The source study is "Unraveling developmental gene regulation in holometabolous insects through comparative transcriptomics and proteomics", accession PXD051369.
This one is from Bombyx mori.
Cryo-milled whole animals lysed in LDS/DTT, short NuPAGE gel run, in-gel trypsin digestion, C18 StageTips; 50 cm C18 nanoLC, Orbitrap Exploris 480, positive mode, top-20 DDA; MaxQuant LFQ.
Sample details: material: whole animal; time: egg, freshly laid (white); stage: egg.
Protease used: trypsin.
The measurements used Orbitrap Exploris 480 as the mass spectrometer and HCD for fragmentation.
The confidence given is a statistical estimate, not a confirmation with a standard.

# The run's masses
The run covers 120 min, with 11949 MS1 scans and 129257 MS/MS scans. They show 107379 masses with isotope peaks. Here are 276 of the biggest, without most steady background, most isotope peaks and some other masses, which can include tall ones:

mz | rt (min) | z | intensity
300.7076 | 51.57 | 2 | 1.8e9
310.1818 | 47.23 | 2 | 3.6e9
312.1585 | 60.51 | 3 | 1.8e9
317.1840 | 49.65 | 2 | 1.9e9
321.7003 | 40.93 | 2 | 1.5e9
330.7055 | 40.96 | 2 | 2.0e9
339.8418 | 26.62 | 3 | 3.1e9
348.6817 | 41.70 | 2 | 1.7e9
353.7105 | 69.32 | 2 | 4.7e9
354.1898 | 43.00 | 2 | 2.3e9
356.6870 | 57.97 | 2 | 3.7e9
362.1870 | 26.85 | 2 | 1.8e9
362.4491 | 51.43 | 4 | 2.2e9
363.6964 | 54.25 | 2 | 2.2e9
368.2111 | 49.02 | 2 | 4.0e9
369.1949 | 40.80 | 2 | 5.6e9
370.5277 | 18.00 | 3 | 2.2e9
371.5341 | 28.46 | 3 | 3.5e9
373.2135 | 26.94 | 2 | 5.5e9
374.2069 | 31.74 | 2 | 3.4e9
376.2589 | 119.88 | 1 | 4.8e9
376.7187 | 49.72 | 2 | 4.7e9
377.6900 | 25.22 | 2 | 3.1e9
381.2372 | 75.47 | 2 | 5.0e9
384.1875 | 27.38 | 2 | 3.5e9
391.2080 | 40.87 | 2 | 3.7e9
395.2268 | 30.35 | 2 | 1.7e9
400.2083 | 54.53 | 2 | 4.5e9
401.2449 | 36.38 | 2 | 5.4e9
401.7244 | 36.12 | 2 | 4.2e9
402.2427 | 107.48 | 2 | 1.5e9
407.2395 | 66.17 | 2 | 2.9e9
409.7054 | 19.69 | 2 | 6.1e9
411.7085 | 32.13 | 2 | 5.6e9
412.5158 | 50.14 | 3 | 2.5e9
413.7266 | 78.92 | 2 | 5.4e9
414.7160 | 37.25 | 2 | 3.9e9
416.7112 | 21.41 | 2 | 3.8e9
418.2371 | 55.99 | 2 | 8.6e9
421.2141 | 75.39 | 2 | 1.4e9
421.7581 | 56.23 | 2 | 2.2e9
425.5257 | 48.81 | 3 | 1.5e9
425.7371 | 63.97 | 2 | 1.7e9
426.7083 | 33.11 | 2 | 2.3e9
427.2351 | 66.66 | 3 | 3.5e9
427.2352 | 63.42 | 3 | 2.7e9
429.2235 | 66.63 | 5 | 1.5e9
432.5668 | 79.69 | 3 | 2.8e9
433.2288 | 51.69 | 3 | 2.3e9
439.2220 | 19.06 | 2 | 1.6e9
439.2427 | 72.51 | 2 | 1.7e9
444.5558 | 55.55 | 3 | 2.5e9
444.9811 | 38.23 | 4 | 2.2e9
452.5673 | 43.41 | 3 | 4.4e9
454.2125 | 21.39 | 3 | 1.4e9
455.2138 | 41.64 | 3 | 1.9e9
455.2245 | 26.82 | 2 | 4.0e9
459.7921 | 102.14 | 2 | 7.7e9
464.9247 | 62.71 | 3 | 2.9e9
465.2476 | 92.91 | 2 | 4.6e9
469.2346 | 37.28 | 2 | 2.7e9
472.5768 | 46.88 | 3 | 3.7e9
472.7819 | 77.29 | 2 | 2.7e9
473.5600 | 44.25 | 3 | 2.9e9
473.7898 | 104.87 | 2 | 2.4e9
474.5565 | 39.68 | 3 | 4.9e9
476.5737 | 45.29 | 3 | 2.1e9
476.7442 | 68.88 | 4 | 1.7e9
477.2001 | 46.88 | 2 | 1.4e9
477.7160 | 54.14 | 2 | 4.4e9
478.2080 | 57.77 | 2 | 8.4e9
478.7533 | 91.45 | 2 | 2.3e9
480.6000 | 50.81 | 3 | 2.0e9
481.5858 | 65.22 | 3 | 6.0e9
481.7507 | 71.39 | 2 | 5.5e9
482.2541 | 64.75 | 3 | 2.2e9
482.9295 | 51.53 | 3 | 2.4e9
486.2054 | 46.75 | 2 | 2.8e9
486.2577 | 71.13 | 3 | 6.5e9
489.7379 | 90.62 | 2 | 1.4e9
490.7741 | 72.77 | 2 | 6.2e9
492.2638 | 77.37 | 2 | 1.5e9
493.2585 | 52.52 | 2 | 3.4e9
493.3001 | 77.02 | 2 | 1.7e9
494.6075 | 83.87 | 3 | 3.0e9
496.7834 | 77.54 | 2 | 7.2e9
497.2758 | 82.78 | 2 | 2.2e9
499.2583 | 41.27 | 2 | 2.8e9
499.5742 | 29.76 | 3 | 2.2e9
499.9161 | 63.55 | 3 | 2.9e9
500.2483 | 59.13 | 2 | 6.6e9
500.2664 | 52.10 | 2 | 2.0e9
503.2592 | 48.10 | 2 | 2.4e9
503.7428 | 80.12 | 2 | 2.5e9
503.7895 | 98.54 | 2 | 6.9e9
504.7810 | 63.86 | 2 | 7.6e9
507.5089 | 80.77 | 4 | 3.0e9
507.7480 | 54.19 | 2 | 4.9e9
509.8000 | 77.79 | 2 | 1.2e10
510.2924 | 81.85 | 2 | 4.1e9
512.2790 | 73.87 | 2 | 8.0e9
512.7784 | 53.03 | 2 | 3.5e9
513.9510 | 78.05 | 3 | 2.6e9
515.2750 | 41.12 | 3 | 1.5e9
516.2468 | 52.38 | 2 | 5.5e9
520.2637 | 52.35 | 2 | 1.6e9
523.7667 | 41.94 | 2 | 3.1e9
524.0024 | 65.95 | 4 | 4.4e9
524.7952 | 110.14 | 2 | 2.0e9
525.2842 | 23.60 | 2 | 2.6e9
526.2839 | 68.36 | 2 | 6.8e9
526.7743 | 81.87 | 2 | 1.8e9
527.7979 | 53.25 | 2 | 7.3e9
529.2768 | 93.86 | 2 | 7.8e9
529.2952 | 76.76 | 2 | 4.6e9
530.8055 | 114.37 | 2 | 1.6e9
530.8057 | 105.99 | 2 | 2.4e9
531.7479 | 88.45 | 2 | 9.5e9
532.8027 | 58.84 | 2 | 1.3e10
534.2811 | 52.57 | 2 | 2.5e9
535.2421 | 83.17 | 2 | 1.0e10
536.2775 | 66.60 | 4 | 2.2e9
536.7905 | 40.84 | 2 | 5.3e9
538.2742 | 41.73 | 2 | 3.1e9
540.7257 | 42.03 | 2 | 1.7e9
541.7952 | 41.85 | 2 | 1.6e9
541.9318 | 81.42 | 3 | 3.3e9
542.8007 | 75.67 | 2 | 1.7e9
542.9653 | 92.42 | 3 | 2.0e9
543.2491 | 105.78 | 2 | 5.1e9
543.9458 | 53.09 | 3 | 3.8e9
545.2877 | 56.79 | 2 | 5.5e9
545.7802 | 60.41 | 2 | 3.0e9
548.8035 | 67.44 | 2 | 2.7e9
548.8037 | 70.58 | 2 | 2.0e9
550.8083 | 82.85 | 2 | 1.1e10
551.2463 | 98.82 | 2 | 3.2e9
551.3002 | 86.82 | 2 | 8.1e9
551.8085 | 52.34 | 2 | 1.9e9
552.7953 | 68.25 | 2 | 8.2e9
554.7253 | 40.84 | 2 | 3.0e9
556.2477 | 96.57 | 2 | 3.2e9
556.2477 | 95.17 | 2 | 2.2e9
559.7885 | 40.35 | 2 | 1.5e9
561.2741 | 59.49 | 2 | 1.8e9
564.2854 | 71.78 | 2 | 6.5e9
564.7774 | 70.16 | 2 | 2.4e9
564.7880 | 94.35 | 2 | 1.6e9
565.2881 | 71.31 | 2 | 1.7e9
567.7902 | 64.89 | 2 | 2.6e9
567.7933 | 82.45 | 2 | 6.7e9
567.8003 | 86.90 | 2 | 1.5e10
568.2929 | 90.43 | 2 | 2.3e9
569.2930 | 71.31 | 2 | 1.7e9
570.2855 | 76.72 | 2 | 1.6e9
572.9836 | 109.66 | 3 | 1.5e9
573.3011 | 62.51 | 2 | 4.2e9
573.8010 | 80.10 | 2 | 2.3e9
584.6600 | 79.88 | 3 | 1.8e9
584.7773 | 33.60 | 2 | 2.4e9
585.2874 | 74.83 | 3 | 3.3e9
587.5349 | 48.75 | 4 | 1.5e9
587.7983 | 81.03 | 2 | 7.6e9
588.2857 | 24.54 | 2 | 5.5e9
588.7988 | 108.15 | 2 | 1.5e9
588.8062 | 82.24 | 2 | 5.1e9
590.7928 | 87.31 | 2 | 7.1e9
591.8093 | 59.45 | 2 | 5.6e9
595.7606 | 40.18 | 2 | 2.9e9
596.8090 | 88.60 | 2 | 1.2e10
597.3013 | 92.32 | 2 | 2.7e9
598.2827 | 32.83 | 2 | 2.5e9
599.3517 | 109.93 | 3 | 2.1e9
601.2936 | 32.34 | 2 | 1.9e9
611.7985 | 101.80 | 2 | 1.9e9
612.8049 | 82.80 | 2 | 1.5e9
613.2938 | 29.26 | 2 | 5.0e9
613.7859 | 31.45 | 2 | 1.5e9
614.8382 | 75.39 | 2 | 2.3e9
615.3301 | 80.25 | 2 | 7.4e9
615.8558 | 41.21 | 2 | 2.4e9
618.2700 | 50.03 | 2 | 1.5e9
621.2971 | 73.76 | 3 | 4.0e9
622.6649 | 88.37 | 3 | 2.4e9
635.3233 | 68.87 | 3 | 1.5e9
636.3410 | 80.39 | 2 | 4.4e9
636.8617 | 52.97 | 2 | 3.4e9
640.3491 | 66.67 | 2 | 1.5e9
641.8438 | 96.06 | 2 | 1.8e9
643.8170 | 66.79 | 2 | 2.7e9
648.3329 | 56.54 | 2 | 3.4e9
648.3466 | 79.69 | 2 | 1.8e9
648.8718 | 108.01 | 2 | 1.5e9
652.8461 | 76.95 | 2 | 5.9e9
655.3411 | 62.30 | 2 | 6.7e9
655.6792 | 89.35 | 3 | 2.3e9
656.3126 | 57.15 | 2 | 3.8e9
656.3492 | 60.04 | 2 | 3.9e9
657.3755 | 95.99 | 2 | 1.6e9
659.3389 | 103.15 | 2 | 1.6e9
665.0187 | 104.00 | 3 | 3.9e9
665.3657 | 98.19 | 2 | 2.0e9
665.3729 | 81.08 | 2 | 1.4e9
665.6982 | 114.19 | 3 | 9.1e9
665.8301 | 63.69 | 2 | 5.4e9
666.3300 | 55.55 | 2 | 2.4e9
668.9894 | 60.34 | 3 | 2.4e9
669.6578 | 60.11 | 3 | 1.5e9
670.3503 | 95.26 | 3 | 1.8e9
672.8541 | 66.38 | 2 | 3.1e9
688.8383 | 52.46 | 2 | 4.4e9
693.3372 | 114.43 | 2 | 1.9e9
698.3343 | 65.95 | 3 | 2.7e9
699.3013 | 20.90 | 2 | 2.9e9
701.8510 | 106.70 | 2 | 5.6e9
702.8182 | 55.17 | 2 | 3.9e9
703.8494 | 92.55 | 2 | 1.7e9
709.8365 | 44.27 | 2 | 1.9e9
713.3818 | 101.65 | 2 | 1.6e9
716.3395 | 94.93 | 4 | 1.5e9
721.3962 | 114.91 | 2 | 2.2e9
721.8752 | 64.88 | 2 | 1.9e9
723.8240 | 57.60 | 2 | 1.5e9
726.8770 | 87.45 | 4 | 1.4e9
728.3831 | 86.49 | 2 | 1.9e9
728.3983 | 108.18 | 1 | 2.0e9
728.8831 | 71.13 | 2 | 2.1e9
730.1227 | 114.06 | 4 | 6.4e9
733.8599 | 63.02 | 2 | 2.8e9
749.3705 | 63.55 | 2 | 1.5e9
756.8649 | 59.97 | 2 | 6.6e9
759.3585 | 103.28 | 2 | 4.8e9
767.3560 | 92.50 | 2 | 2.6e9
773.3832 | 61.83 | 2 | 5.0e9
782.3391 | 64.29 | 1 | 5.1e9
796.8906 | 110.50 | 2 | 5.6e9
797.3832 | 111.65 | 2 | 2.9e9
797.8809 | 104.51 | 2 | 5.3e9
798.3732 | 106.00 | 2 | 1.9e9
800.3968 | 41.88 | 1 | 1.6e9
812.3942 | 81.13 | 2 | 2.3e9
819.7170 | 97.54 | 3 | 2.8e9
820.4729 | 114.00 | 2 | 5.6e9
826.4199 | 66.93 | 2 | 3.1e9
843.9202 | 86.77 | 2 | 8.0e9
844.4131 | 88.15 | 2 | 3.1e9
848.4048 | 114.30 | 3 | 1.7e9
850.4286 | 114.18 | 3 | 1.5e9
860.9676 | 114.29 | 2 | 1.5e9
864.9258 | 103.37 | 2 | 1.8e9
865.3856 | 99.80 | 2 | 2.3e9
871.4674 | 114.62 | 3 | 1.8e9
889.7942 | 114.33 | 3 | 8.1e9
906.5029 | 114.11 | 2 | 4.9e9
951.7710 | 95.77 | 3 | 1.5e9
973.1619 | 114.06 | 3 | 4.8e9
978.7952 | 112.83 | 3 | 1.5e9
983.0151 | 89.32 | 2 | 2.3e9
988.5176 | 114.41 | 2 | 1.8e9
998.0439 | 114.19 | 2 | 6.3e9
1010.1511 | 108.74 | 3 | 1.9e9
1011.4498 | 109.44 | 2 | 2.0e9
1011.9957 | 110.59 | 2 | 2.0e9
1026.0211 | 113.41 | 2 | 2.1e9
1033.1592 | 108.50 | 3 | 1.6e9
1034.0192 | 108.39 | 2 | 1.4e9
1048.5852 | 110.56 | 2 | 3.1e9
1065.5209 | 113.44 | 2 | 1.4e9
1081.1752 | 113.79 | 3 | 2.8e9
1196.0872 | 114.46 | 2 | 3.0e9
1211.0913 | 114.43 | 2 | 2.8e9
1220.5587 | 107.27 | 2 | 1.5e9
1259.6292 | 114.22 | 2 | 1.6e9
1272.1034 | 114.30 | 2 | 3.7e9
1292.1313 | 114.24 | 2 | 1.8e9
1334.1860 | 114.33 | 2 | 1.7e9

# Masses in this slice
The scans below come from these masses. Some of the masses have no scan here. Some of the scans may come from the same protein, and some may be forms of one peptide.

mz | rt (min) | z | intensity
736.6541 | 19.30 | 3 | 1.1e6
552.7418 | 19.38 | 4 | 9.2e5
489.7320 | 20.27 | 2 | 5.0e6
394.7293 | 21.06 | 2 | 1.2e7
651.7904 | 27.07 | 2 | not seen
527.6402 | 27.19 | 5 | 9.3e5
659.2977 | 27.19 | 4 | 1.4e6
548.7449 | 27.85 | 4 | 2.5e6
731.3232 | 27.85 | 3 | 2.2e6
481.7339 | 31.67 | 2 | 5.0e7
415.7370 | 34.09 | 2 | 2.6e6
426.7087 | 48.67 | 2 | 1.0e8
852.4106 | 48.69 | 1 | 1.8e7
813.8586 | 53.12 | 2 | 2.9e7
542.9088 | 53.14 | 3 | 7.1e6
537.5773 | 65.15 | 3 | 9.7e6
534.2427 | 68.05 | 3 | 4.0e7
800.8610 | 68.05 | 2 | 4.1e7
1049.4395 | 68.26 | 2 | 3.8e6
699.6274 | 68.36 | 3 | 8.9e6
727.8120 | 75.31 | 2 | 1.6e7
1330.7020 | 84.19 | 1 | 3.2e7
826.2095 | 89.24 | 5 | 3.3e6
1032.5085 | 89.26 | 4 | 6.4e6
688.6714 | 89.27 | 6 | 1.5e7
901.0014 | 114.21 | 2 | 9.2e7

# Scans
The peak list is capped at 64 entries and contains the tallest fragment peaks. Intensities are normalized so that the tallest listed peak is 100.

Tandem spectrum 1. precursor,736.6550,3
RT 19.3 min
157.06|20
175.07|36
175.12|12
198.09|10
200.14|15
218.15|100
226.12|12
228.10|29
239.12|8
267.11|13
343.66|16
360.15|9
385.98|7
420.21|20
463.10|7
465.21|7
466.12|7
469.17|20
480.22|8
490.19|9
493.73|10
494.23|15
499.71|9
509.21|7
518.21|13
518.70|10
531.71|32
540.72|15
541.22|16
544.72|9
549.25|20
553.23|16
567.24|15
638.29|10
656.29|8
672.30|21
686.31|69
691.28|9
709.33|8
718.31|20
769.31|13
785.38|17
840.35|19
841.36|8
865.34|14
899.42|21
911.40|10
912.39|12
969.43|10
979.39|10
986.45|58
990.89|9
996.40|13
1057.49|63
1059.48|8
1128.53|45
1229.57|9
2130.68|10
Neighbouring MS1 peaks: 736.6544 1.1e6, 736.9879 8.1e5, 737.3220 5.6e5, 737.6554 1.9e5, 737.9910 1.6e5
Annotation:
ion	m/z
y2	218.15
y4	420.21
y5	549.25
y6	686.31
y6++	343.66
y7	785.38
y8	899.42
y9	986.45
y9++	493.73
y10	1057.49
y11	1128.53
y12	1229.57
b2	175.07
b4	360.15
b7	718.31
b8	865.34
b9	979.39
b9++	490.19
b10++	540.72
y2-H2O	200.14
y9-NH3	969.43
b2-H2O	157.06
b3-H2O	228.10
b10-H2O++	531.71
b11-H2O++	567.24
int(HE)	267.11
int(HESD)	469.17
int(NVHE)	480.22
b10++ isotope	541.22
Rank 1: SSANKDDM[+15.9949]NTAASNVHESDAK
Estimated probability: 99%
From: Vitelline membrane protein P90 (vmp90, R4I4E8)

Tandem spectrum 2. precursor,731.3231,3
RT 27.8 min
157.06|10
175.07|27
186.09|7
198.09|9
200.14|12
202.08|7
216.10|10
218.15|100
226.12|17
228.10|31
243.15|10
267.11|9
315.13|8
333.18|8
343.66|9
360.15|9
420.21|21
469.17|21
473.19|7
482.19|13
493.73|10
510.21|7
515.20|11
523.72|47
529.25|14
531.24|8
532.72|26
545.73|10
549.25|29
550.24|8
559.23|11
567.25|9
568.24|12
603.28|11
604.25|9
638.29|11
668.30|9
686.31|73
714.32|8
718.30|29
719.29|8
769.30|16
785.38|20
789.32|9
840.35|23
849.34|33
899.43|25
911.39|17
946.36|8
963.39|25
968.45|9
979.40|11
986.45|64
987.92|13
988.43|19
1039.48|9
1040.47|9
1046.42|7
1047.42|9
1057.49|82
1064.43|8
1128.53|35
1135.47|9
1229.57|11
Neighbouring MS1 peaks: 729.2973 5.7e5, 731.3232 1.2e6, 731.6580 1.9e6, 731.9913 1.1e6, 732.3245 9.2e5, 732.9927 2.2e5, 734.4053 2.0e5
Against scan 1, the neutral mass is about 16.00 Da lighter. Recurring here: scan 1's y6++, y7, y8, y9, y9++, y10, y11 and y12. Moved by the same mass, divided by the ion's charge: that scan's b8 to 849.34, b9 to 963.39, b9++ to 482.19, b10++ to 532.72.
Annotation:
ion	m/z
y2	218.15
y3	333.18
y4	420.21
y5	549.25
y6	686.31
y6++	343.66
y7	785.38
y8	899.43
y9	986.45
y9++	493.73
y10	1057.49
y10++	529.25
y11	1128.53
y12	1229.57
b2	175.07
b4	360.15
b6	603.28
b7	718.30
b8	849.34
b9	963.39
b9++	482.19
b10	1064.43
b10++	532.72
b11	1135.47
b11++	568.24
b19++	987.92
y2-H2O	200.14
y5-H2O	531.24
y6-H2O	668.30
y9-H2O	968.45
y10-H2O	1039.48
y10-NH3	1040.47
b2-H2O	157.06
b3-H2O	228.10
b9-NH3	946.36
b9-H2O++	473.19
b10-H2O	1046.42
b10-NH3	1047.42
b10-H2O++	523.72
b11-H2O++	559.23
b19-NH3++	979.40
int(AN)	186.09
int(NT-H2O)	198.09
int(SN)	202.08
int(NT)	216.10
int(NK)	243.15
int(HE)	267.11
int(HESD)	469.17
b19++ isotope	988.43
Rank 1: SSANKDDMNTAASNVHESDAK
Estimated probability: 99%
From: Vitelline membrane protein P90 (vmp90, R4I4E8)

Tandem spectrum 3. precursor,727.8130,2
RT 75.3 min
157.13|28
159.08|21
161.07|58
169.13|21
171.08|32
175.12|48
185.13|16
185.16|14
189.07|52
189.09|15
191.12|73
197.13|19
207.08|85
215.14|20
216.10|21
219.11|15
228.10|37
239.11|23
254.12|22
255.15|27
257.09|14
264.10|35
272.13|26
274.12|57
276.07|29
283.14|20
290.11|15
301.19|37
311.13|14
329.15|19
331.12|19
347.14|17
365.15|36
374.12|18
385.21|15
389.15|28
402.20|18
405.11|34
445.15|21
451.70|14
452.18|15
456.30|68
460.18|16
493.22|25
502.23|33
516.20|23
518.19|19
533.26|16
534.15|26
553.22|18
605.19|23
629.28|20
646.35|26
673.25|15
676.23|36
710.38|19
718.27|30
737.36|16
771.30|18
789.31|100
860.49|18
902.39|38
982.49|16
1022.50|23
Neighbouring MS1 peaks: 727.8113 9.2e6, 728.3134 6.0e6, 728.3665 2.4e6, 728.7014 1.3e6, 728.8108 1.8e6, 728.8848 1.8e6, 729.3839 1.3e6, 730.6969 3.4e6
Annotation:
ion	m/z
y2	207.08
y3	264.10
y4	365.15
y5	452.18
y6	553.22
b2	274.12
b3	389.15
b4	518.19
b6	718.27
b7	789.31
b8	902.39
y2-H2O	189.07
b7-H2O	771.30
int(EAA-H2O)	254.12
int(EAA)	272.13
int(DEE)	374.12
int(C[+57.0215]DE)	405.11
int(DEEA)	445.15
int(C[+57.0215]DEE)	534.15
Rank 1: LC[+57.0215]DEEAALTSTGMG
Estimated probability: 99%
From: Vitelline membrane protein P90 (vmp90, R4I4E8)

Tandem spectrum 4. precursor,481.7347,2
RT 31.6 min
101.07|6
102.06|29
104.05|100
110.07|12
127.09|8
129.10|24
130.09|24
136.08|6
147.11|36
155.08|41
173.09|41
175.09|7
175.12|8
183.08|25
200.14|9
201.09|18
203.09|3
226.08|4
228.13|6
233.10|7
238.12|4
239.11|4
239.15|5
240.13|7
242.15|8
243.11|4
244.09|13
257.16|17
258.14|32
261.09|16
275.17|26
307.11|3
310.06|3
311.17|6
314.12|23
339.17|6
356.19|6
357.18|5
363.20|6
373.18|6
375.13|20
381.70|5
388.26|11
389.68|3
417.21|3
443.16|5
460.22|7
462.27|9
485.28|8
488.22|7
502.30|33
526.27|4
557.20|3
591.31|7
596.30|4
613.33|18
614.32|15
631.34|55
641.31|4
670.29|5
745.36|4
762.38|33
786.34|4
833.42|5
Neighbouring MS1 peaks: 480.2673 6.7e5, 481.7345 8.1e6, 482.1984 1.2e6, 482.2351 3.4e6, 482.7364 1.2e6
Annotation:
ion	m/z
y1	147.11
y2	275.17
y3	388.26
y4	502.30
y5	631.34
y6	762.38
y6++	381.70
y7	833.42
y7++	417.21
b2	201.09
y1-H2O	129.10
y1-NH3	130.09
y2-H2O	257.16
y2-NH3	258.14
y5-H2O	613.33
y6-NH3	745.36
y6-NH3++	373.18
b2-H2O	183.08
b3-H2O	314.12
b4-H2O	443.16
b5-H2O	557.20
b6-H2O	670.29
a1	102.06
a2	173.09
int(AM-CO)	175.09
int(NI-CO)	200.14
int(AM)	203.09
int(EN-H2O)	226.08
int(NI)	228.13
int(ME-CO)	233.10
int(IQ)	242.15
int(EN)	244.09
int(ME)	261.09
int(ENI-H2O)	339.17
int(NIQ)	356.19
int(ENI)	357.18
int(MEN)	375.13
int(MENI)	488.22
Imm-Q	101.07
Imm-M	104.05
Rank 1: EAMENIQK
Estimated probability: 99%
From: Vitelline membrane protein P90 (vmp90, R4I4E8)

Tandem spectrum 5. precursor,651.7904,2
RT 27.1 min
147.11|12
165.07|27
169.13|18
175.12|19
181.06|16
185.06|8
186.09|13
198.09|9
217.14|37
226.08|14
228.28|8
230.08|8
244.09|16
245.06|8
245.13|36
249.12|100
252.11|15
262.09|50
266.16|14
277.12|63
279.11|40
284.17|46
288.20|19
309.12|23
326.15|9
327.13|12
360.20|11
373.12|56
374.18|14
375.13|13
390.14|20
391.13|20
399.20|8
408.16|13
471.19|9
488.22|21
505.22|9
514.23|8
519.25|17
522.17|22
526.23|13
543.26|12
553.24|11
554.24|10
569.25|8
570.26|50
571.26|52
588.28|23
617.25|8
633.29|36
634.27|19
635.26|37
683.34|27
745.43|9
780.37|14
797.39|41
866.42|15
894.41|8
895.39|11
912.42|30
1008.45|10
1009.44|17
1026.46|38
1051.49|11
Annotation:
ion	m/z
y1	147.11
y2	284.17
y3	399.20
y5	570.26
y6	683.34
y7	797.39
y8	912.42
y9	1026.46
b2	277.12
y2-H2O	266.16
y5-NH3	553.24
y7-NH3	780.37
y8-H2O	894.41
y8-NH3	895.39
y9-H2O	1008.45
y9-NH3	1009.44
y9-NH3++	505.22
y10-H2O++	569.25
a2	249.12
Rank 1: FENN[+0.9840]NLGNDHK
Estimated probability: 98%
From: Vitelline membrane protein P90 (vmp90, R4I4E8)

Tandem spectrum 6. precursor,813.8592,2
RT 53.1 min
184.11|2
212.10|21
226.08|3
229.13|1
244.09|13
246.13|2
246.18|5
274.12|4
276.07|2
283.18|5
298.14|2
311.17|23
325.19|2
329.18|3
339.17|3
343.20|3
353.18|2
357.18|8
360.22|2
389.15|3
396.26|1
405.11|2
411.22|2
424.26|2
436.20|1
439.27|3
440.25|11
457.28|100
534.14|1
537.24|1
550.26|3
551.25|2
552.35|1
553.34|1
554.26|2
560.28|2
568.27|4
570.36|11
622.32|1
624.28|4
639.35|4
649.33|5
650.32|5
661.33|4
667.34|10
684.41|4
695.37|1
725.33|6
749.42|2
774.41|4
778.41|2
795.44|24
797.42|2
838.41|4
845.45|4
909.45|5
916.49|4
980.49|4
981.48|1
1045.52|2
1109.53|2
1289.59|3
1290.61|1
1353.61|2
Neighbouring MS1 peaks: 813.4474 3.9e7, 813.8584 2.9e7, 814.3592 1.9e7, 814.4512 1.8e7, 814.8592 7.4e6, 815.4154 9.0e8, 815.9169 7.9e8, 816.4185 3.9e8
Against scan 3, this peptide measures about 172.09 Da heavier. Shared peaks include that scan's b2 and b3. Shifted by that mass: that scan's y3 to 436.20 (y4 here), y5 to 624.28 (y6 here), y6 to 725.33 (y7 here).
Annotation:
ion	m/z
y4	436.20
y6	624.28
y7	725.33
y8	838.41
y9	909.45
y10	980.49
y11	1109.53
y13	1353.61
b2	274.12
b3	389.15
y6-CH4SO	560.28
y7-CH4SO	661.33
y8-CH4SO	774.41
y9-CH4SO	845.45
y10-CH4SO	916.49
y11-CH4SO	1045.52
y13-CH4SO	1289.59
a2	246.13
Rank 1: LC[+57.0215]DEEAALTSTGM[+15.9949]GR
Estimated probability: 90%
From: Vitelline membrane protein P90 (vmp90, R4I4E8)

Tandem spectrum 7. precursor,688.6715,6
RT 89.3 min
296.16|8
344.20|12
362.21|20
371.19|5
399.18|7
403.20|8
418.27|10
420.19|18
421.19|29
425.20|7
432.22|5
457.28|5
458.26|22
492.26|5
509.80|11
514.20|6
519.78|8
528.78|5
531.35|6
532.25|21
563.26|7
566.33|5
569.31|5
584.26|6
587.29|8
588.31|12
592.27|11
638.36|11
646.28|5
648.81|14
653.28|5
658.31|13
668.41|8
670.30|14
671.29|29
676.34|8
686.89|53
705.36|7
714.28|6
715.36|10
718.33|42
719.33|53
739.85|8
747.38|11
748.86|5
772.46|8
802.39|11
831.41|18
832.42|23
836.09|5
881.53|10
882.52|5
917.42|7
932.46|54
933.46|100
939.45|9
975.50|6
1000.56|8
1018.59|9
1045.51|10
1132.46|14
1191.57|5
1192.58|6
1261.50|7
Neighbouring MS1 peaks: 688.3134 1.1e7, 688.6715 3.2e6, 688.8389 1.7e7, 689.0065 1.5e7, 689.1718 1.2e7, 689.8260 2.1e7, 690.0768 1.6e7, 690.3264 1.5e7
Annotation:
ion	m/z
y4	418.27
y5	531.35
y6	668.41
y9++	509.80
y10++	566.33
y12++	638.36
y13++	686.89
y13+++	458.26
y9-H2O	1000.56
b3-H2O	296.16
b4-H2O	425.20
b9-H2O	1045.51
b10-H2O	1192.58
int(LEQ)	371.19
int(FGNL)	432.22
int(PGSIH)	492.26
Rank 1: EALEQIHQNFGNLESMSLHASTSDDPGSIHNVHLTVAK
Estimated probability: 60%
From: Vitelline membrane protein P90 (vmp90, R4I4E8), if the peptide is right

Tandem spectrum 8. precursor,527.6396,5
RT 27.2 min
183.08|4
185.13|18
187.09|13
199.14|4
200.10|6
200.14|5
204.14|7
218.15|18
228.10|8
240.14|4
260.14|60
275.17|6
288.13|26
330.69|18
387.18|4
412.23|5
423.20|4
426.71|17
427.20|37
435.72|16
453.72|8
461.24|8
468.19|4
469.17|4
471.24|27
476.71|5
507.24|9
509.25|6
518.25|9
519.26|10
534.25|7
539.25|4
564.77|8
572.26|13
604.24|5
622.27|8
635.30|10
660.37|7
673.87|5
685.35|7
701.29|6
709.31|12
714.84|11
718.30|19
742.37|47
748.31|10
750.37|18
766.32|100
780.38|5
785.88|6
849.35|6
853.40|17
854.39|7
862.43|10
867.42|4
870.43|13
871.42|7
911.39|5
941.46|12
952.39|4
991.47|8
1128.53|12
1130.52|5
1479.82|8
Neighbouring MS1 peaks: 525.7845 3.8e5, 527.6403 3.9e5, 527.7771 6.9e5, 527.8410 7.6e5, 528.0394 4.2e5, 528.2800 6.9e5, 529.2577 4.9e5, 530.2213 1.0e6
Relative to scan 2, the neutral mass is about 442.21 Da heavier. Shared peaks include that scan's b7, b8 and y2. Shifted by that mass, divided by the ion's charge: scan 2's y4 to 862.43 (y8 here), y5 to 991.47 (y9 here), y6 to 1128.53 (y10 here), y6++ to 564.77 (y10++ here), y9++ to 714.84 (y13++ here).
Annotation:
ion	m/z
y2	218.15
y4	461.24
y6	660.37
y6++	330.69
y8	862.43
y9	991.47
y10	1128.53
y10++	564.77
y13++	714.84
y14++	750.37
y15++	785.88
b7	718.30
b8	849.35
y2-H2O	200.14
y8-NH3++	423.20
b3-H2O	228.10
Rank 1: SSANKDDMNTAASNVHESDAKNEAK
Estimated probability: 90%
From: Vitelline membrane protein P90 (vmp90, R4I4E8)
Further peaks fit a co-eluting peptide: LAQGLC[+57.0215]HAGK, 2+, precursor 527.78. Ions: b2 185.13, y2 204.14, y3 275.17, y4 412.23, y5 572.26, y6 685.35, y7 742.37, b7 780.38, y8 870.43, y9 941.46

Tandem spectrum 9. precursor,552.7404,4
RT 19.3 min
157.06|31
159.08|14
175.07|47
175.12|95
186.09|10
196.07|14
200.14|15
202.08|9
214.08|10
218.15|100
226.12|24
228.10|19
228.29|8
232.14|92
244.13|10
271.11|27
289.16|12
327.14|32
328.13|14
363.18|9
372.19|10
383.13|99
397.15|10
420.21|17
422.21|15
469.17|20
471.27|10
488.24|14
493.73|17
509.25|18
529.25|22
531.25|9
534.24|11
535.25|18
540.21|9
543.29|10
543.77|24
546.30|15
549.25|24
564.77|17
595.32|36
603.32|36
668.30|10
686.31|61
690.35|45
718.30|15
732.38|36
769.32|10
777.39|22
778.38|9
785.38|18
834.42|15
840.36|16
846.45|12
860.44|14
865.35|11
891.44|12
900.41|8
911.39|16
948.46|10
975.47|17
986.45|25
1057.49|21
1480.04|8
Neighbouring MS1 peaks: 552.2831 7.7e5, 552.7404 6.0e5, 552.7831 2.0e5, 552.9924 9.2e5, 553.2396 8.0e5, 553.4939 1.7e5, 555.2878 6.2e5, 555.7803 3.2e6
Same neutral mass as scan 1, at another charge and at about the same time. Recurring here: scan 1's y2, y4, y5, y6, y7, y9, y9++ and y10.
Annotation:
ion	m/z
y2	218.15
y4	420.21
y5	549.25
y6	686.31
y7	785.38
y9	986.45
y9++	493.73
y10	1057.49
y10++	529.25
y11++	564.77
b2	175.07
b7	718.30
b8	865.35
y2-H2O	200.14
y5-H2O	531.25
y6-H2O	668.30
b2-H2O	157.06
b3-H2O	228.10
int(HESD)	469.17
Rank 1: SSANKDDM[+15.9949]NTAASNVHESDAK
Estimated probability: 99%
From: Vitelline membrane protein P90 (vmp90, R4I4E8)
Further peaks fit a co-eluting peptide: KDQHGYISR, 2+, precursor 552.28. Ions: y1 175.12, b2 244.13, b3 372.19, b4 509.25, y5 595.32, y6 732.38, y7 860.44, y8 975.47

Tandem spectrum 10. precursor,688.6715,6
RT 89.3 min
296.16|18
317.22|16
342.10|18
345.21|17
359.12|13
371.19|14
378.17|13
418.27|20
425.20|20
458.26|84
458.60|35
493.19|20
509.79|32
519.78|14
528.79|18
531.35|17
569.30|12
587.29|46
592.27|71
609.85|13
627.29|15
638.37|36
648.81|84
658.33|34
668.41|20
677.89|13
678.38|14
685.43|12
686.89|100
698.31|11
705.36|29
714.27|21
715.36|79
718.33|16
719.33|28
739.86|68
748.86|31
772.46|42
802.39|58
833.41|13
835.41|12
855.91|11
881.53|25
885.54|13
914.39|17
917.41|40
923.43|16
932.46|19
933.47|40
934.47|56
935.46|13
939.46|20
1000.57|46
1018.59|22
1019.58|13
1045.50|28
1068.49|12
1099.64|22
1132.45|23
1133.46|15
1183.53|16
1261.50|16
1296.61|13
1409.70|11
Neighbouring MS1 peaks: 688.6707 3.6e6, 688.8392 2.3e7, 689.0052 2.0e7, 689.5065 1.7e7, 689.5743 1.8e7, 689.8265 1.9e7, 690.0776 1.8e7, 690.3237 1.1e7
Annotation:
ion	m/z
y3	317.22
y4	418.27
y5	531.35
y6	668.41
y8	881.53
y9	1018.59
y9++	509.79
y11++	609.85
y12++	638.37
y13++	686.89
y13+++	458.26
y18++	939.46
y24+++	835.41
b15++	855.91
y9-H2O	1000.57
y13-H2O++	677.89
y13-NH3++	678.38
b3-H2O	296.16
b4-H2O	425.20
b8-NH3	932.46
b9-H2O	1045.50
int(LEQ)	371.19
Rank 1: EALEQIHQNFGNLESMSLHASTSDDPGSIHNVHLTVAK
Estimated probability: 90%
From: Vitelline membrane protein P90 (vmp90, R4I4E8)
Further peaks fit a co-eluting peptide: AEVYSHVHMELISVDQDSGAEWPR, 4+, precursor 689.57. Ions: y4 587.29, y5 658.33, y6 715.36, y7 802.39, y8 917.41, b8 923.43, b10 1183.53, b11 1296.61, b12 1409.70

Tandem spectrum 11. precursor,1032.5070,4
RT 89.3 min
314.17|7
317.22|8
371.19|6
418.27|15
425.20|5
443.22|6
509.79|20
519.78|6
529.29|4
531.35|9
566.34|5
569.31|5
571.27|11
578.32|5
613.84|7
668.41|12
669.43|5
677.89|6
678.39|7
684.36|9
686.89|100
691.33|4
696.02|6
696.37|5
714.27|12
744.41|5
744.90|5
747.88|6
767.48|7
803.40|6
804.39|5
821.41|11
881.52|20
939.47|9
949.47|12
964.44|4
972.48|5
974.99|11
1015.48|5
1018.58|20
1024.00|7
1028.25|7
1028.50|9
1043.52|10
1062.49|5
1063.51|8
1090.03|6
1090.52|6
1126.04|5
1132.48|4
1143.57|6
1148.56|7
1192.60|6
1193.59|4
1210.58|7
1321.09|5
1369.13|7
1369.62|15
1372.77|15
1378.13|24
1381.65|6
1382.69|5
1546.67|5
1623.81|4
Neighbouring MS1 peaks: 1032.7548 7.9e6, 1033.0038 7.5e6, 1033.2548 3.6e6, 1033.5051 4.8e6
The same neutral mass as scan 10, in a different charge state and at about the same time. Shared peaks include that scan's y4, y5, y6, y8, y9, y9++, y13++ and y18++.
Annotation:
ion	m/z
y3	317.22
y4	418.27
y5	531.35
y6	668.41
y7	767.48
y8	881.52
y9	1018.58
y9++	509.79
y10++	566.34
y13	1372.77
y13++	686.89
y14++	744.41
y18++	939.47
y19++	974.99
y20++	1043.52
y20+++	696.02
y22++	1143.57
y32+++	1148.56
b3	314.17
b4	443.22
b5	571.27
b6	684.36
b7	821.41
b8	949.47
b9	1063.51
b10	1210.58
b12	1381.65
b12++	691.33
b13++	747.88
b19++	1090.03
b25++	1378.13
y13-H2O++	677.89
b4-H2O	425.20
b7-H2O	803.40
b7-NH3	804.39
b25-H2O++	1369.13
b25-NH3++	1369.62
precursor-NH3++++	1028.25
int(LEQ)	371.19
y13-H2O++ isotope	678.39
precursor-NH3++++ isotope	1028.50
Rank 1: EALEQIHQNFGNLESMSLHASTSDDPGSIHNVHLTVAK
Estimated probability: 99%
From: Vitelline membrane protein P90 (vmp90, R4I4E8)

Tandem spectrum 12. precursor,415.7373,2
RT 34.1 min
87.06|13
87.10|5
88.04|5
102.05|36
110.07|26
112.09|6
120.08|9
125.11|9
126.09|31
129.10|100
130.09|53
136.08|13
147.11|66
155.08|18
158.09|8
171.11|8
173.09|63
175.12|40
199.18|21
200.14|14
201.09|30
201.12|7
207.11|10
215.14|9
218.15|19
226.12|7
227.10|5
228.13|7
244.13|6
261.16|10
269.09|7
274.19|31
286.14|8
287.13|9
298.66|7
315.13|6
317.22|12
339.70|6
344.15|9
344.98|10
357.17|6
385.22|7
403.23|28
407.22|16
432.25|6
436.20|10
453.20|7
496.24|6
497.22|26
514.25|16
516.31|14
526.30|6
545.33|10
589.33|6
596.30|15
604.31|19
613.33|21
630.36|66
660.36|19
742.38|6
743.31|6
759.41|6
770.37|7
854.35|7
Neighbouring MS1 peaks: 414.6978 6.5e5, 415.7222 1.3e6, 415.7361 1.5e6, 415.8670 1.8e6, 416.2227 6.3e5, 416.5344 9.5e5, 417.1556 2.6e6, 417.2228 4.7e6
Annotation:
ion	m/z
y1	147.11
y2	218.15
y3	317.22
y4	432.25
y5	545.33
y6	660.36
b1	171.11
b2	286.14
b4	514.25
y1-H2O	129.10
y1-NH3	130.09
y2-H2O	200.14
y2-NH3	201.12
b4-H2O	496.24
b4-NH3	497.22
b5-NH3	596.30
precursor-NH3++	407.22
int(DID)	344.15
Imm-D	88.04
Rank 1: [+42.0106]-KDIDVAK
Estimated probability: 90%
From: Vitelline membrane protein P90 (vmp90, R4I4E8)

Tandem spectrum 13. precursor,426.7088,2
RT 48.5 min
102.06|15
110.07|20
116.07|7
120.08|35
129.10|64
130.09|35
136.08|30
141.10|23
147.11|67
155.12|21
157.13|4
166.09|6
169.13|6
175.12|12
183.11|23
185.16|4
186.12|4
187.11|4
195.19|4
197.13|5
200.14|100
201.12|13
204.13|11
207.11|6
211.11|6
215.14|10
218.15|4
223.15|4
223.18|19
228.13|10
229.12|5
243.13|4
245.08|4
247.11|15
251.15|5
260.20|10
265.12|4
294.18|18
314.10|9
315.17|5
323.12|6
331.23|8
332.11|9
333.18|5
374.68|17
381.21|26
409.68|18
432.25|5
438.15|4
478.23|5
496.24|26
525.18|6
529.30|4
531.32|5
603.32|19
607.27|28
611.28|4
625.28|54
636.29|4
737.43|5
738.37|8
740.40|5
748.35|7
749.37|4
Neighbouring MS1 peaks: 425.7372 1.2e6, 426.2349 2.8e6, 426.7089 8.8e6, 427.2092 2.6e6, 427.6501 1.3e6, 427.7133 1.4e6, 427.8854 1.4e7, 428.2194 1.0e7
Annotation:
ion	m/z
y1	147.11
y2	294.18
y3	381.21
y4	496.24
y5	625.28
y6	738.37
b2	228.13
y1-H2O	129.10
y1-NH3	130.09
y4-H2O	478.23
y5-H2O	607.27
b2-NH3	211.11
a2	200.14
int(IE-CO)	215.14
int(IE)	243.13
int(ED)	245.08
int(EDS-H2O)	314.10
int(EDS)	332.11
Imm-E	102.06
Imm-F	120.08
Rank 1: NIEDSFK
Estimated probability: 99%
From: Vitelline membrane protein P90 (vmp90, R4I4E8)

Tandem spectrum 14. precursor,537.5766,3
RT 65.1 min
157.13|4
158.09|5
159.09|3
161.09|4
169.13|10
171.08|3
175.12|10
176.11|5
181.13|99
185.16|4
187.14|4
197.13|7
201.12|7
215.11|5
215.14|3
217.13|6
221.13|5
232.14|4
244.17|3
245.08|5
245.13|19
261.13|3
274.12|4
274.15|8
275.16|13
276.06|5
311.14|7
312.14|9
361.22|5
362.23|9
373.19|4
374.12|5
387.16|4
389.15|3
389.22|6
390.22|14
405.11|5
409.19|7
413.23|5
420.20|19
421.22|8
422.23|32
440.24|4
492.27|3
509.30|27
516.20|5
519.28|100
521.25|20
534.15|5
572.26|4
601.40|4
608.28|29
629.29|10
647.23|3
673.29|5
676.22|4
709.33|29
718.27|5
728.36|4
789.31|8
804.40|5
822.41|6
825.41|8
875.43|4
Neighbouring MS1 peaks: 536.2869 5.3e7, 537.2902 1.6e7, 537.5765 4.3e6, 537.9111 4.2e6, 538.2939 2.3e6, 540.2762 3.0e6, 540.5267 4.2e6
Against scan 6, this peptide measures about 16.00 Da lighter. Recurring here: scan 6's b2 and b3. Moved by the same mass: that scan's y4 to 420.20, y6 to 608.28, y7 to 709.33, y8 to 822.41.
Annotation:
ion	m/z
y1	175.12
y2	232.14
y4	420.20
y5	521.25
y5++	261.13
y6	608.28
y7	709.33
y8	822.41
b2	274.12
b3	389.15
b5	647.23
b6	718.27
b7	789.31
y1-NH3	158.09
y2-NH3	215.11
y8-H2O	804.40
y9-H2O	875.43
int(DEE)	374.12
int(C[+57.0215]DE)	405.11
int(C[+57.0215]DEE)	534.15
Rank 1: LC[+57.0215]DEEAALTSTGMGR
Estimated probability: 99%
From: Vitelline membrane protein P90 (vmp90, R4I4E8)

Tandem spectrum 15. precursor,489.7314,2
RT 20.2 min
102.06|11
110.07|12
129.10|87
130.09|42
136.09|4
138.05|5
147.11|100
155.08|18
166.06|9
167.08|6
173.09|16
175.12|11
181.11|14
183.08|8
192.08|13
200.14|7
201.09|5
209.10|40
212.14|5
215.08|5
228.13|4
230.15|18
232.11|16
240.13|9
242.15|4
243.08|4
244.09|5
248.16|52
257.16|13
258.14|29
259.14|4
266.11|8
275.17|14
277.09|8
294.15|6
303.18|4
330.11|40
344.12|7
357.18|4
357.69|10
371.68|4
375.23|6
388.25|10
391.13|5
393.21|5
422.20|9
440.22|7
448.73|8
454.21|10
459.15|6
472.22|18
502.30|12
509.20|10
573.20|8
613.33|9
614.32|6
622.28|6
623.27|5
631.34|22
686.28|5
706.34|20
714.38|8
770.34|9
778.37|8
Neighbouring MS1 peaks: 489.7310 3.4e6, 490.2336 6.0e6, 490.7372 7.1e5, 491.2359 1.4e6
Relative to scan 4, the neutral mass is about 15.99 Da heavier. Recurring here: scan 4's b2, y1, y2, y3, y4 and y5. Moved by the same mass: scan 4's y6 to 778.37.
Annotation:
ion	m/z
y1	147.11
y2	275.17
y3	388.25
y4	502.30
y5	631.34
y6	778.37
b2	201.09
y1-H2O	129.10
y1-NH3	130.09
y2-H2O	257.16
y2-NH3	258.14
y5-H2O	613.33
y5-NH3	614.32
y6-CH4SO	714.38
b2-H2O	183.08
b3-H2O	330.11
b4-H2O	459.15
b5-H2O	573.20
b6-H2O	686.28
a1	102.06
a2	173.09
int(ENI)	357.18
int(M[+15.9949]EN)	391.13
Rank 1: EAM[+15.9949]ENIQK
Estimated probability: 99%
From: Vitelline membrane protein P90 (vmp90, R4I4E8)

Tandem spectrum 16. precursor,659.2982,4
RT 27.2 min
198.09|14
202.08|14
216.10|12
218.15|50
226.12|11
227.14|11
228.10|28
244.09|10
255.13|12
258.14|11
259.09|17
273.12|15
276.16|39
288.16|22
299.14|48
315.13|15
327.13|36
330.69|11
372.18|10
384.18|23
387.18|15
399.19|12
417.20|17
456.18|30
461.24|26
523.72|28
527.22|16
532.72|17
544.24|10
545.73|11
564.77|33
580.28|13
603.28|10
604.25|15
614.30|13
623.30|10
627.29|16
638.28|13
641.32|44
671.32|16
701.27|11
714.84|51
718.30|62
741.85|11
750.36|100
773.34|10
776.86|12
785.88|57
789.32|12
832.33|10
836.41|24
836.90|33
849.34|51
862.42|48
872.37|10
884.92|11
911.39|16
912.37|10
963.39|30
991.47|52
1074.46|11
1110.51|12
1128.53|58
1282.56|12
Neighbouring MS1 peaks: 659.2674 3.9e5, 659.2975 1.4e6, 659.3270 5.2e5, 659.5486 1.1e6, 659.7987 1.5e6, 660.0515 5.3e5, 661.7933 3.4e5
The same neutral mass as scan 8, at another charge and at about the same time. The peaks in common include scan 8's y6++, y8, y9, y10, y10++, y13++, y14++ and y15++.
Annotation:
ion	m/z
y2	218.15
y4	461.24
y6++	330.69
y8	862.42
y9	991.47
y10	1128.53
y10++	564.77
y11++	614.30
y12++	671.32
y13++	714.84
y14++	750.36
y15++	785.88
y16++	836.41
b6	603.28
b7	718.30
b8	849.34
b9	963.39
b10++	532.72
y10-H2O	1110.51
y14-NH3++	741.85
y15-H2O++	776.86
y17-NH3++	884.92
b3-H2O	228.10
b7-NH3	701.27
b8-NH3	832.33
b10-H2O++	523.72
int(NT-H2O)	198.09
int(SN)	202.08
int(NT)	216.10
int(NE)	244.09
int(SAN)	273.12
int(NEA)	315.13
y16++ isotope	836.90
Rank 1: SSANKDDMNTAASNVHESDAKNEAK
Estimated probability: 99%
From: Vitelline membrane protein P90 (vmp90, R4I4E8)

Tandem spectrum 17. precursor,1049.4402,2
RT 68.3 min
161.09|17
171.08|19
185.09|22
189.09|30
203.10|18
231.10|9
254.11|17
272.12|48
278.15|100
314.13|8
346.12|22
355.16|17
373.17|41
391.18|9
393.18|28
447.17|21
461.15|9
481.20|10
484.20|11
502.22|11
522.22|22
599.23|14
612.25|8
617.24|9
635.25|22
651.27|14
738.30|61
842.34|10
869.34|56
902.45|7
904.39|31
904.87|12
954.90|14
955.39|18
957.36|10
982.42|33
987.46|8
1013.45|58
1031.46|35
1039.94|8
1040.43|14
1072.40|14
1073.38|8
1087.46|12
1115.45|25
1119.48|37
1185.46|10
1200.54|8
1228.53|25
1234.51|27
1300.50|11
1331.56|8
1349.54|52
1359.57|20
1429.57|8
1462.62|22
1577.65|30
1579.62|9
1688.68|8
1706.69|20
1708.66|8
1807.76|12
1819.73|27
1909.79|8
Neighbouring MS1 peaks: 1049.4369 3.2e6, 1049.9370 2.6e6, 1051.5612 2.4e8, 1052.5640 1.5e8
Annotation:
ion	m/z
y2	278.15
y3	393.18
y4	522.22
y5	651.27
y6	738.30
y7	869.34
y8	982.42
y9	1119.48
y10	1234.51
y11	1349.54
y12	1462.62
y13	1577.65
y14	1706.69
y16++	954.90
b2	189.09
b4	391.18
b6	635.25
b10	1115.45
b11	1228.53
b12	1359.57
b16	1819.73
y14-H2O	1688.68
b2-H2O	171.08
b3-H2O	272.12
b4-H2O	373.17
b5-H2O	502.22
b6-H2O	617.24
a2	161.09
a10	1087.46
a11	1200.54
precursor-H2O++	1039.94
precursor-NH3++	1040.43
int(TT-H2O)	185.09
int(TT)	203.10
int(TE)	231.10
int(TED)	346.12
int(TTED)	447.17
int(IDDH)	481.20
y16++ isotope	955.39
Rank 1: STTTEDIDDHLMSEEDMK as its M+1 isotope
Estimated probability: 99%
From: Vitelline membrane protein P90 (vmp90, R4I4E8)

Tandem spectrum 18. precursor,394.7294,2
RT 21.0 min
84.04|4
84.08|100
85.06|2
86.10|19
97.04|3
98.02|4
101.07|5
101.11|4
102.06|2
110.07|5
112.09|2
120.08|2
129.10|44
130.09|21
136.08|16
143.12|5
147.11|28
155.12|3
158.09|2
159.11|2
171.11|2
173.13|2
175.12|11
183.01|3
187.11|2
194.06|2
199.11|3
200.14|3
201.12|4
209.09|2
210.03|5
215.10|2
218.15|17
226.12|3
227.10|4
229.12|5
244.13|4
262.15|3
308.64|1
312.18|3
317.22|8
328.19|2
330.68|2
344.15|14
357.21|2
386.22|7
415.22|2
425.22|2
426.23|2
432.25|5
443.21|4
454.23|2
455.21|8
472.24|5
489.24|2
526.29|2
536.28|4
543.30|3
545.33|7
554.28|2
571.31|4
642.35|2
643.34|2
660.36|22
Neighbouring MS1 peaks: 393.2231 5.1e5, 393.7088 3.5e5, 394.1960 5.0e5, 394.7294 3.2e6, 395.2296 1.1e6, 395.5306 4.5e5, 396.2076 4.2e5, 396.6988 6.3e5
Against scan 12, the neutral mass is about 42.02 Da lighter. The peaks in common include that scan's y1, y2, y3, y4, y5 and y6. Shifted by that mass: that scan's b2 to 244.13, b4 to 472.24.
Annotation:
ion	m/z
y1	147.11
y2	218.15
y3	317.22
y4	432.25
y5	545.33
y6	660.36
y6++	330.68
b2	244.13
b3	357.21
b4	472.24
b5	571.31
b6	642.35
y1-H2O	129.10
y1-NH3	130.09
y2-H2O	200.14
y2-NH3	201.12
y4-NH3	415.22
y6-NH3	643.34
b2-H2O	226.12
b2-NH3	227.10
b4-H2O	454.23
b4-NH3	455.21
b5-NH3	554.28
a1	101.11
precursor-NH3++	386.22
int(IDV)	328.19
int(DID)	344.15
int(DIDV)	443.21
Imm-K-NH3	84.08
Imm-L/I	86.10
Rank 1: KDIDVAK
Estimated probability: 99%
From: Vitelline membrane protein P90 (vmp90, R4I4E8)

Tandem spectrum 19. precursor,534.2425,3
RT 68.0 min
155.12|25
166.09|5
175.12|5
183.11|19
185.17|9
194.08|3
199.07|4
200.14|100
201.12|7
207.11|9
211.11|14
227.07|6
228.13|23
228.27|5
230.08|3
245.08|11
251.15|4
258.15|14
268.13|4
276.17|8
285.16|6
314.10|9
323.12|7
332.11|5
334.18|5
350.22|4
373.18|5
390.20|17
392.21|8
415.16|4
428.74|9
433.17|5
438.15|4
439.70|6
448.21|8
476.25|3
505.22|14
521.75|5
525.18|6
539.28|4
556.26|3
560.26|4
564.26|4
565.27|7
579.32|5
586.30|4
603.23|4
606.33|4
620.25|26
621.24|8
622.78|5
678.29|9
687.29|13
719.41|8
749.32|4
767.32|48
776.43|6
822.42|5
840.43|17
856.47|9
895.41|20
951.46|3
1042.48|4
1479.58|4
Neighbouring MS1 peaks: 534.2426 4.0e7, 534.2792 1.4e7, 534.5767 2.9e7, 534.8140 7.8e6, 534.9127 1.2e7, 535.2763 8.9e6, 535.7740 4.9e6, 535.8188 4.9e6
Against scan 13, the neutral mass is about 748.30 Da heavier. Shared peaks include scan 13's b2. Shifted by that mass: scan 13's y1 to 895.41 (y7 here), y2 to 1042.48 (y8 here).
Annotation:
ion	m/z
y3	390.20
y4	505.22
y5	620.25
y6	767.32
y7	895.41
y7++	448.21
y8	1042.48
y8++	521.75
y10++	622.78
y11++	687.29
b2	228.13
y2-H2O	258.15
y3-NH3	373.18
y5-NH3	603.23
y7-NH3++	439.70
y9-H2O++	556.26
y11-H2O++	678.29
b2-NH3	211.11
a2	200.14
int(ED-H2O)	227.07
int(DN)	230.08
int(ED)	245.08
int(EDS-H2O)	314.10
int(EDS)	332.11
Rank 1: NIEDSFKFDDNEK
Estimated probability: 99%
From: Vitelline membrane protein P90 (vmp90, R4I4E8)

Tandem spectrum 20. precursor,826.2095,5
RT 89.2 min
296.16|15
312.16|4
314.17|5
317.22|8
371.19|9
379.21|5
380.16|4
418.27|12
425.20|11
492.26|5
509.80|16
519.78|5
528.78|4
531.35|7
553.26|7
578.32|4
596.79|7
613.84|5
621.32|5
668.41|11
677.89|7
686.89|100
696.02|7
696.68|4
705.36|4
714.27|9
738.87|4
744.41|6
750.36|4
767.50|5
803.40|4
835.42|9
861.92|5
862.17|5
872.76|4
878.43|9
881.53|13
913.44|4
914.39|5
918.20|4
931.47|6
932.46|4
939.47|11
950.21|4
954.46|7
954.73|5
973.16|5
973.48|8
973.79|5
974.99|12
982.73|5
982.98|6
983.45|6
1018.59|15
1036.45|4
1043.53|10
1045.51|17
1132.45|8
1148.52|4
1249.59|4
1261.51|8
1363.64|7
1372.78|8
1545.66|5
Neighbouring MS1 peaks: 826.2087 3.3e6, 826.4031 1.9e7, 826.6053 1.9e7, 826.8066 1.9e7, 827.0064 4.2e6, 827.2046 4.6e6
The same neutral mass as scan 11, at another charge and at about the same time. Shared peaks include scan 11's y9++, y13, y13++, y14++, y18++, y19++, y20++ and y20+++.
Annotation:
ion	m/z
y3	317.22
y4	418.27
y5	531.35
y6	668.41
y8	881.53
y9	1018.59
y9++	509.80
y13	1372.78
y13++	686.89
y14++	744.41
y18++	939.47
y19++	974.99
y20++	1043.53
y20+++	696.02
y24+++	835.42
y25+++	878.43
y28+++	973.16
b3	314.17
y13-H2O++	677.89
b3-H2O	296.16
b4-H2O	425.20
b5-H2O	553.26
b7-H2O	803.40
b8-H2O	931.47
b8-NH3	932.46
b9-H2O	1045.51
b10-H2O++	596.79
b11-H2O	1249.59
b12-H2O	1363.64
b13-H2O++	738.87
int(LEQ)	371.19
int(QIH)	379.21
int(PGSIH)	492.26
Rank 1: EALEQIHQNFGNLESMSLHASTSDDPGSIHNVHLTVAK
Estimated probability: 90%
From: Vitelline membrane protein P90 (vmp90, R4I4E8)

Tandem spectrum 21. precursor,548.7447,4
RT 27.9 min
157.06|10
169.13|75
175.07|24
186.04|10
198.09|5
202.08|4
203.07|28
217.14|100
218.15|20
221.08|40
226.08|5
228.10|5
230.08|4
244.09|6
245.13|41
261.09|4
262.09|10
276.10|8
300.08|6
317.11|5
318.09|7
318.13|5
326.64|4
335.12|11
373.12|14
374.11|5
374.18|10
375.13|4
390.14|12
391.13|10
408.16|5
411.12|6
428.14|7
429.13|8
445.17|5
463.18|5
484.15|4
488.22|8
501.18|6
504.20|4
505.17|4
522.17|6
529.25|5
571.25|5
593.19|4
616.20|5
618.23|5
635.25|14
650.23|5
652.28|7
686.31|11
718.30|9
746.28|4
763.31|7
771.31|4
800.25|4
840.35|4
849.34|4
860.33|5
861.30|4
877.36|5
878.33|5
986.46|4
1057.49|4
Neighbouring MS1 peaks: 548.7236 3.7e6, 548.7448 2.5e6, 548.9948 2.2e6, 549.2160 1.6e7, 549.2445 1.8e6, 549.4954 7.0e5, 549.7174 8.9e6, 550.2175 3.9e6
The same neutral mass as scan 2, at another charge and at about the same time. Recurring here: that scan's b2, b7, b8, y2, y6, y9, y10 and y10++.
Annotation:
ion	m/z
y2	218.15
y6	686.31
y9	986.46
y10	1057.49
y10++	529.25
b2	175.07
b7	718.30
b8	849.34
b2-H2O	157.06
b3-H2O	228.10
Rank 1: SSANKDDMNTAASNVHESDAK
Estimated probability: 90%
From: Vitelline membrane protein P90 (vmp90, R4I4E8)

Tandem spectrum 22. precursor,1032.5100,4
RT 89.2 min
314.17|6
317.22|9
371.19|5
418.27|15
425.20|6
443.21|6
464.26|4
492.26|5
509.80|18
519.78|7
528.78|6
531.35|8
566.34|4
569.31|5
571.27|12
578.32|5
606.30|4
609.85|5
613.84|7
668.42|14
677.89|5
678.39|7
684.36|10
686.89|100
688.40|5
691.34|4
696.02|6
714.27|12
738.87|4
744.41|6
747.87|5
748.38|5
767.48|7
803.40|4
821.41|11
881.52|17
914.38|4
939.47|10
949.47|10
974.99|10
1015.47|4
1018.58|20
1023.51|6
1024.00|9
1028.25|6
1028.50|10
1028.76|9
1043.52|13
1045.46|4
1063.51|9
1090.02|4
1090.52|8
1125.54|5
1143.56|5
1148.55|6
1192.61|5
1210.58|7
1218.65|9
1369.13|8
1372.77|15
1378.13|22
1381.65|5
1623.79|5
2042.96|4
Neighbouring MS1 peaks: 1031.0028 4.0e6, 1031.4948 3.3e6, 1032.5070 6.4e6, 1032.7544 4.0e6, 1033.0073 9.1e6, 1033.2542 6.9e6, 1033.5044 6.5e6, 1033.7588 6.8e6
The same neutral mass as scan 20, in a different charge state and at about the same time. The peaks in common include that scan's y9++, y13, y13++, y14++, y18++, y19++, y20++ and y20+++.
Annotation:
ion	m/z
y3	317.22
y4	418.27
y5	531.35
y6	668.42
y7	767.48
y8	881.52
y9	1018.58
y9++	509.80
y10++	566.34
y11++	609.85
y13	1372.77
y13++	686.89
y14++	744.41
y18++	939.47
y19++	974.99
y20++	1043.52
y20+++	696.02
y32+++	1148.55
b3	314.17
b4	443.21
b5	571.27
b6	684.36
b7	821.41
b8	949.47
b9	1063.51
b10	1210.58
b12	1381.65
b12++	691.34
b13++	747.87
b14	1623.79
b19++	1090.02
b20++	1125.54
b25++	1378.13
y13-H2O++	677.89
b4-H2O	425.20
b7-H2O	803.40
b13-H2O++	738.87
b25-H2O++	1369.13
precursor-NH3++++	1028.25
int(LEQ)	371.19
int(IHNV)	464.26
int(PGSIH)	492.26
int(PGSIHN)	606.30
y13-H2O++ isotope	678.39
b13++ isotope	748.38
precursor-NH3++++ isotope	1028.50
precursor-NH3++++ 2nd isotope	1028.76
b19++ isotope	1090.52
Rank 1: EALEQIHQNFGNLESMSLHASTSDDPGSIHNVHLTVAK
Estimated probability: 90%
From: Vitelline membrane protein P90 (vmp90, R4I4E8)

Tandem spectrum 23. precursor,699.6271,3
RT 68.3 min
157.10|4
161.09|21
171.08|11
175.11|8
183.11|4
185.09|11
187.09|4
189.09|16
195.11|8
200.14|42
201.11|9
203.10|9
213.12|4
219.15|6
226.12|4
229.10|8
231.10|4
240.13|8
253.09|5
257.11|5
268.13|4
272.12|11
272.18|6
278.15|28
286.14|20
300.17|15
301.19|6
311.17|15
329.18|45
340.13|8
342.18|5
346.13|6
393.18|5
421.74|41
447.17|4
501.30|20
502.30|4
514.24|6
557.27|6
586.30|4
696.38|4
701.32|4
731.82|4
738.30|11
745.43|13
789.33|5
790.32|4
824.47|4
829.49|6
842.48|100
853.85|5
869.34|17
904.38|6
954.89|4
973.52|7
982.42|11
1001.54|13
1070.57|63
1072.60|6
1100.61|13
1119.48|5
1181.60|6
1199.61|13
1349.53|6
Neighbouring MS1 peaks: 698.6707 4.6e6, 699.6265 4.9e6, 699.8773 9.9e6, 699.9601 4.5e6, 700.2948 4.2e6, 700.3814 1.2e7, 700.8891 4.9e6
Annotation:
ion	m/z
y2	278.15
y3	393.18
y6	738.30
y7	869.34
y8	982.42
y9	1119.48
y11	1349.53
y12++	731.82
y13++	789.33
y14++	853.85
y15++	904.38
y16++	954.89
b2	189.09
b2-H2O	171.08
b3-H2O	272.12
a2	161.09
int(TED)	346.13
int(TTED)	447.17
Rank 1: STTTEDIDDHLMSEEDMK
Estimated probability: 99%
From: Vitelline membrane protein P90 (vmp90, R4I4E8)
Further peaks fit a co-eluting peptide: AKEPMPPFPASVK, 2+, precursor 699.88. Ions: b2 200.14, b3 329.18, y5 501.30, b5 557.27, y7 745.43, y8 842.48, y9 973.52, y10 1070.57, y11 1199.61

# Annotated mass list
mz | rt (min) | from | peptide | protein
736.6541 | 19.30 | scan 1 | SSANKDDM[+15.9949]NTAASNVHESDAK | vmp90
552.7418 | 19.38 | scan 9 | SSANKDDM[+15.9949]NTAASNVHESDAK | vmp90
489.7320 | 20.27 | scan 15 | EAM[+15.9949]ENIQK | vmp90
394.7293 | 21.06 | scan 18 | KDIDVAK | vmp90
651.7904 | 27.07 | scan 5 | FENN[+0.9840]NLGNDHK | vmp90
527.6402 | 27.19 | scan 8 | SSANKDDMNTAASNVHESDAKNEAK | vmp90
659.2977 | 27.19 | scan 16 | SSANKDDMNTAASNVHESDAKNEAK | vmp90
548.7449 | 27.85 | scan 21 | SSANKDDMNTAASNVHESDAK | vmp90
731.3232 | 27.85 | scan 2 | SSANKDDMNTAASNVHESDAK | vmp90
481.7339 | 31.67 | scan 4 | EAMENIQK | vmp90
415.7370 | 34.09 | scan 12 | [+42.0106]-KDIDVAK | vmp90
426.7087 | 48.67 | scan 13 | NIEDSFK | vmp90
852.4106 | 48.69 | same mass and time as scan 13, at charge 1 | NIEDSFK | vmp90
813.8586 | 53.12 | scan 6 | LC[+57.0215]DEEAALTSTGM[+15.9949]GR | vmp90
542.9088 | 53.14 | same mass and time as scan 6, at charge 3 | LC[+57.0215]DEEAALTSTGM[+15.9949]GR | vmp90
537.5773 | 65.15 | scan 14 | LC[+57.0215]DEEAALTSTGMGR | vmp90
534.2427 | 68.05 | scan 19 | NIEDSFKFDDNEK | vmp90
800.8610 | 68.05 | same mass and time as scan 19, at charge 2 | NIEDSFKFDDNEK | vmp90
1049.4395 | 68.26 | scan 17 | STTTEDIDDHLMSEEDMK as its M+1 isotope | vmp90
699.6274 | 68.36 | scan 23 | STTTEDIDDHLMSEEDMK | vmp90
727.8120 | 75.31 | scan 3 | LC[+57.0215]DEEAALTSTGMG | vmp90
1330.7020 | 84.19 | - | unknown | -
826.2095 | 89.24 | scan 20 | EALEQIHQNFGNLESMSLHASTSDDPGSIHNVHLTVAK | vmp90
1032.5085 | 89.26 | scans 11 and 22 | EALEQIHQNFGNLESMSLHASTSDDPGSIHNVHLTVAK | vmp90
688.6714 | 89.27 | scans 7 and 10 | EALEQIHQNFGNLESMSLHASTSDDPGSIHNVHLTVAK | vmp90
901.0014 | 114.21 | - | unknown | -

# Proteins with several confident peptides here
- Scans 1, 2, 3, 4, 5, 6, 8, 9, 10, 11, 12, 13, 14, 15, 16, 17, 18, 19, 20, 21, 22 and 23: 11 peptides of Vitelline membrane protein P90 (vmp90, R4I4E8). These scans cover residues 110-142, 186-230, 241-248, 255-267 and 293-328 of its 719 residues. Scan 7 may belong here too.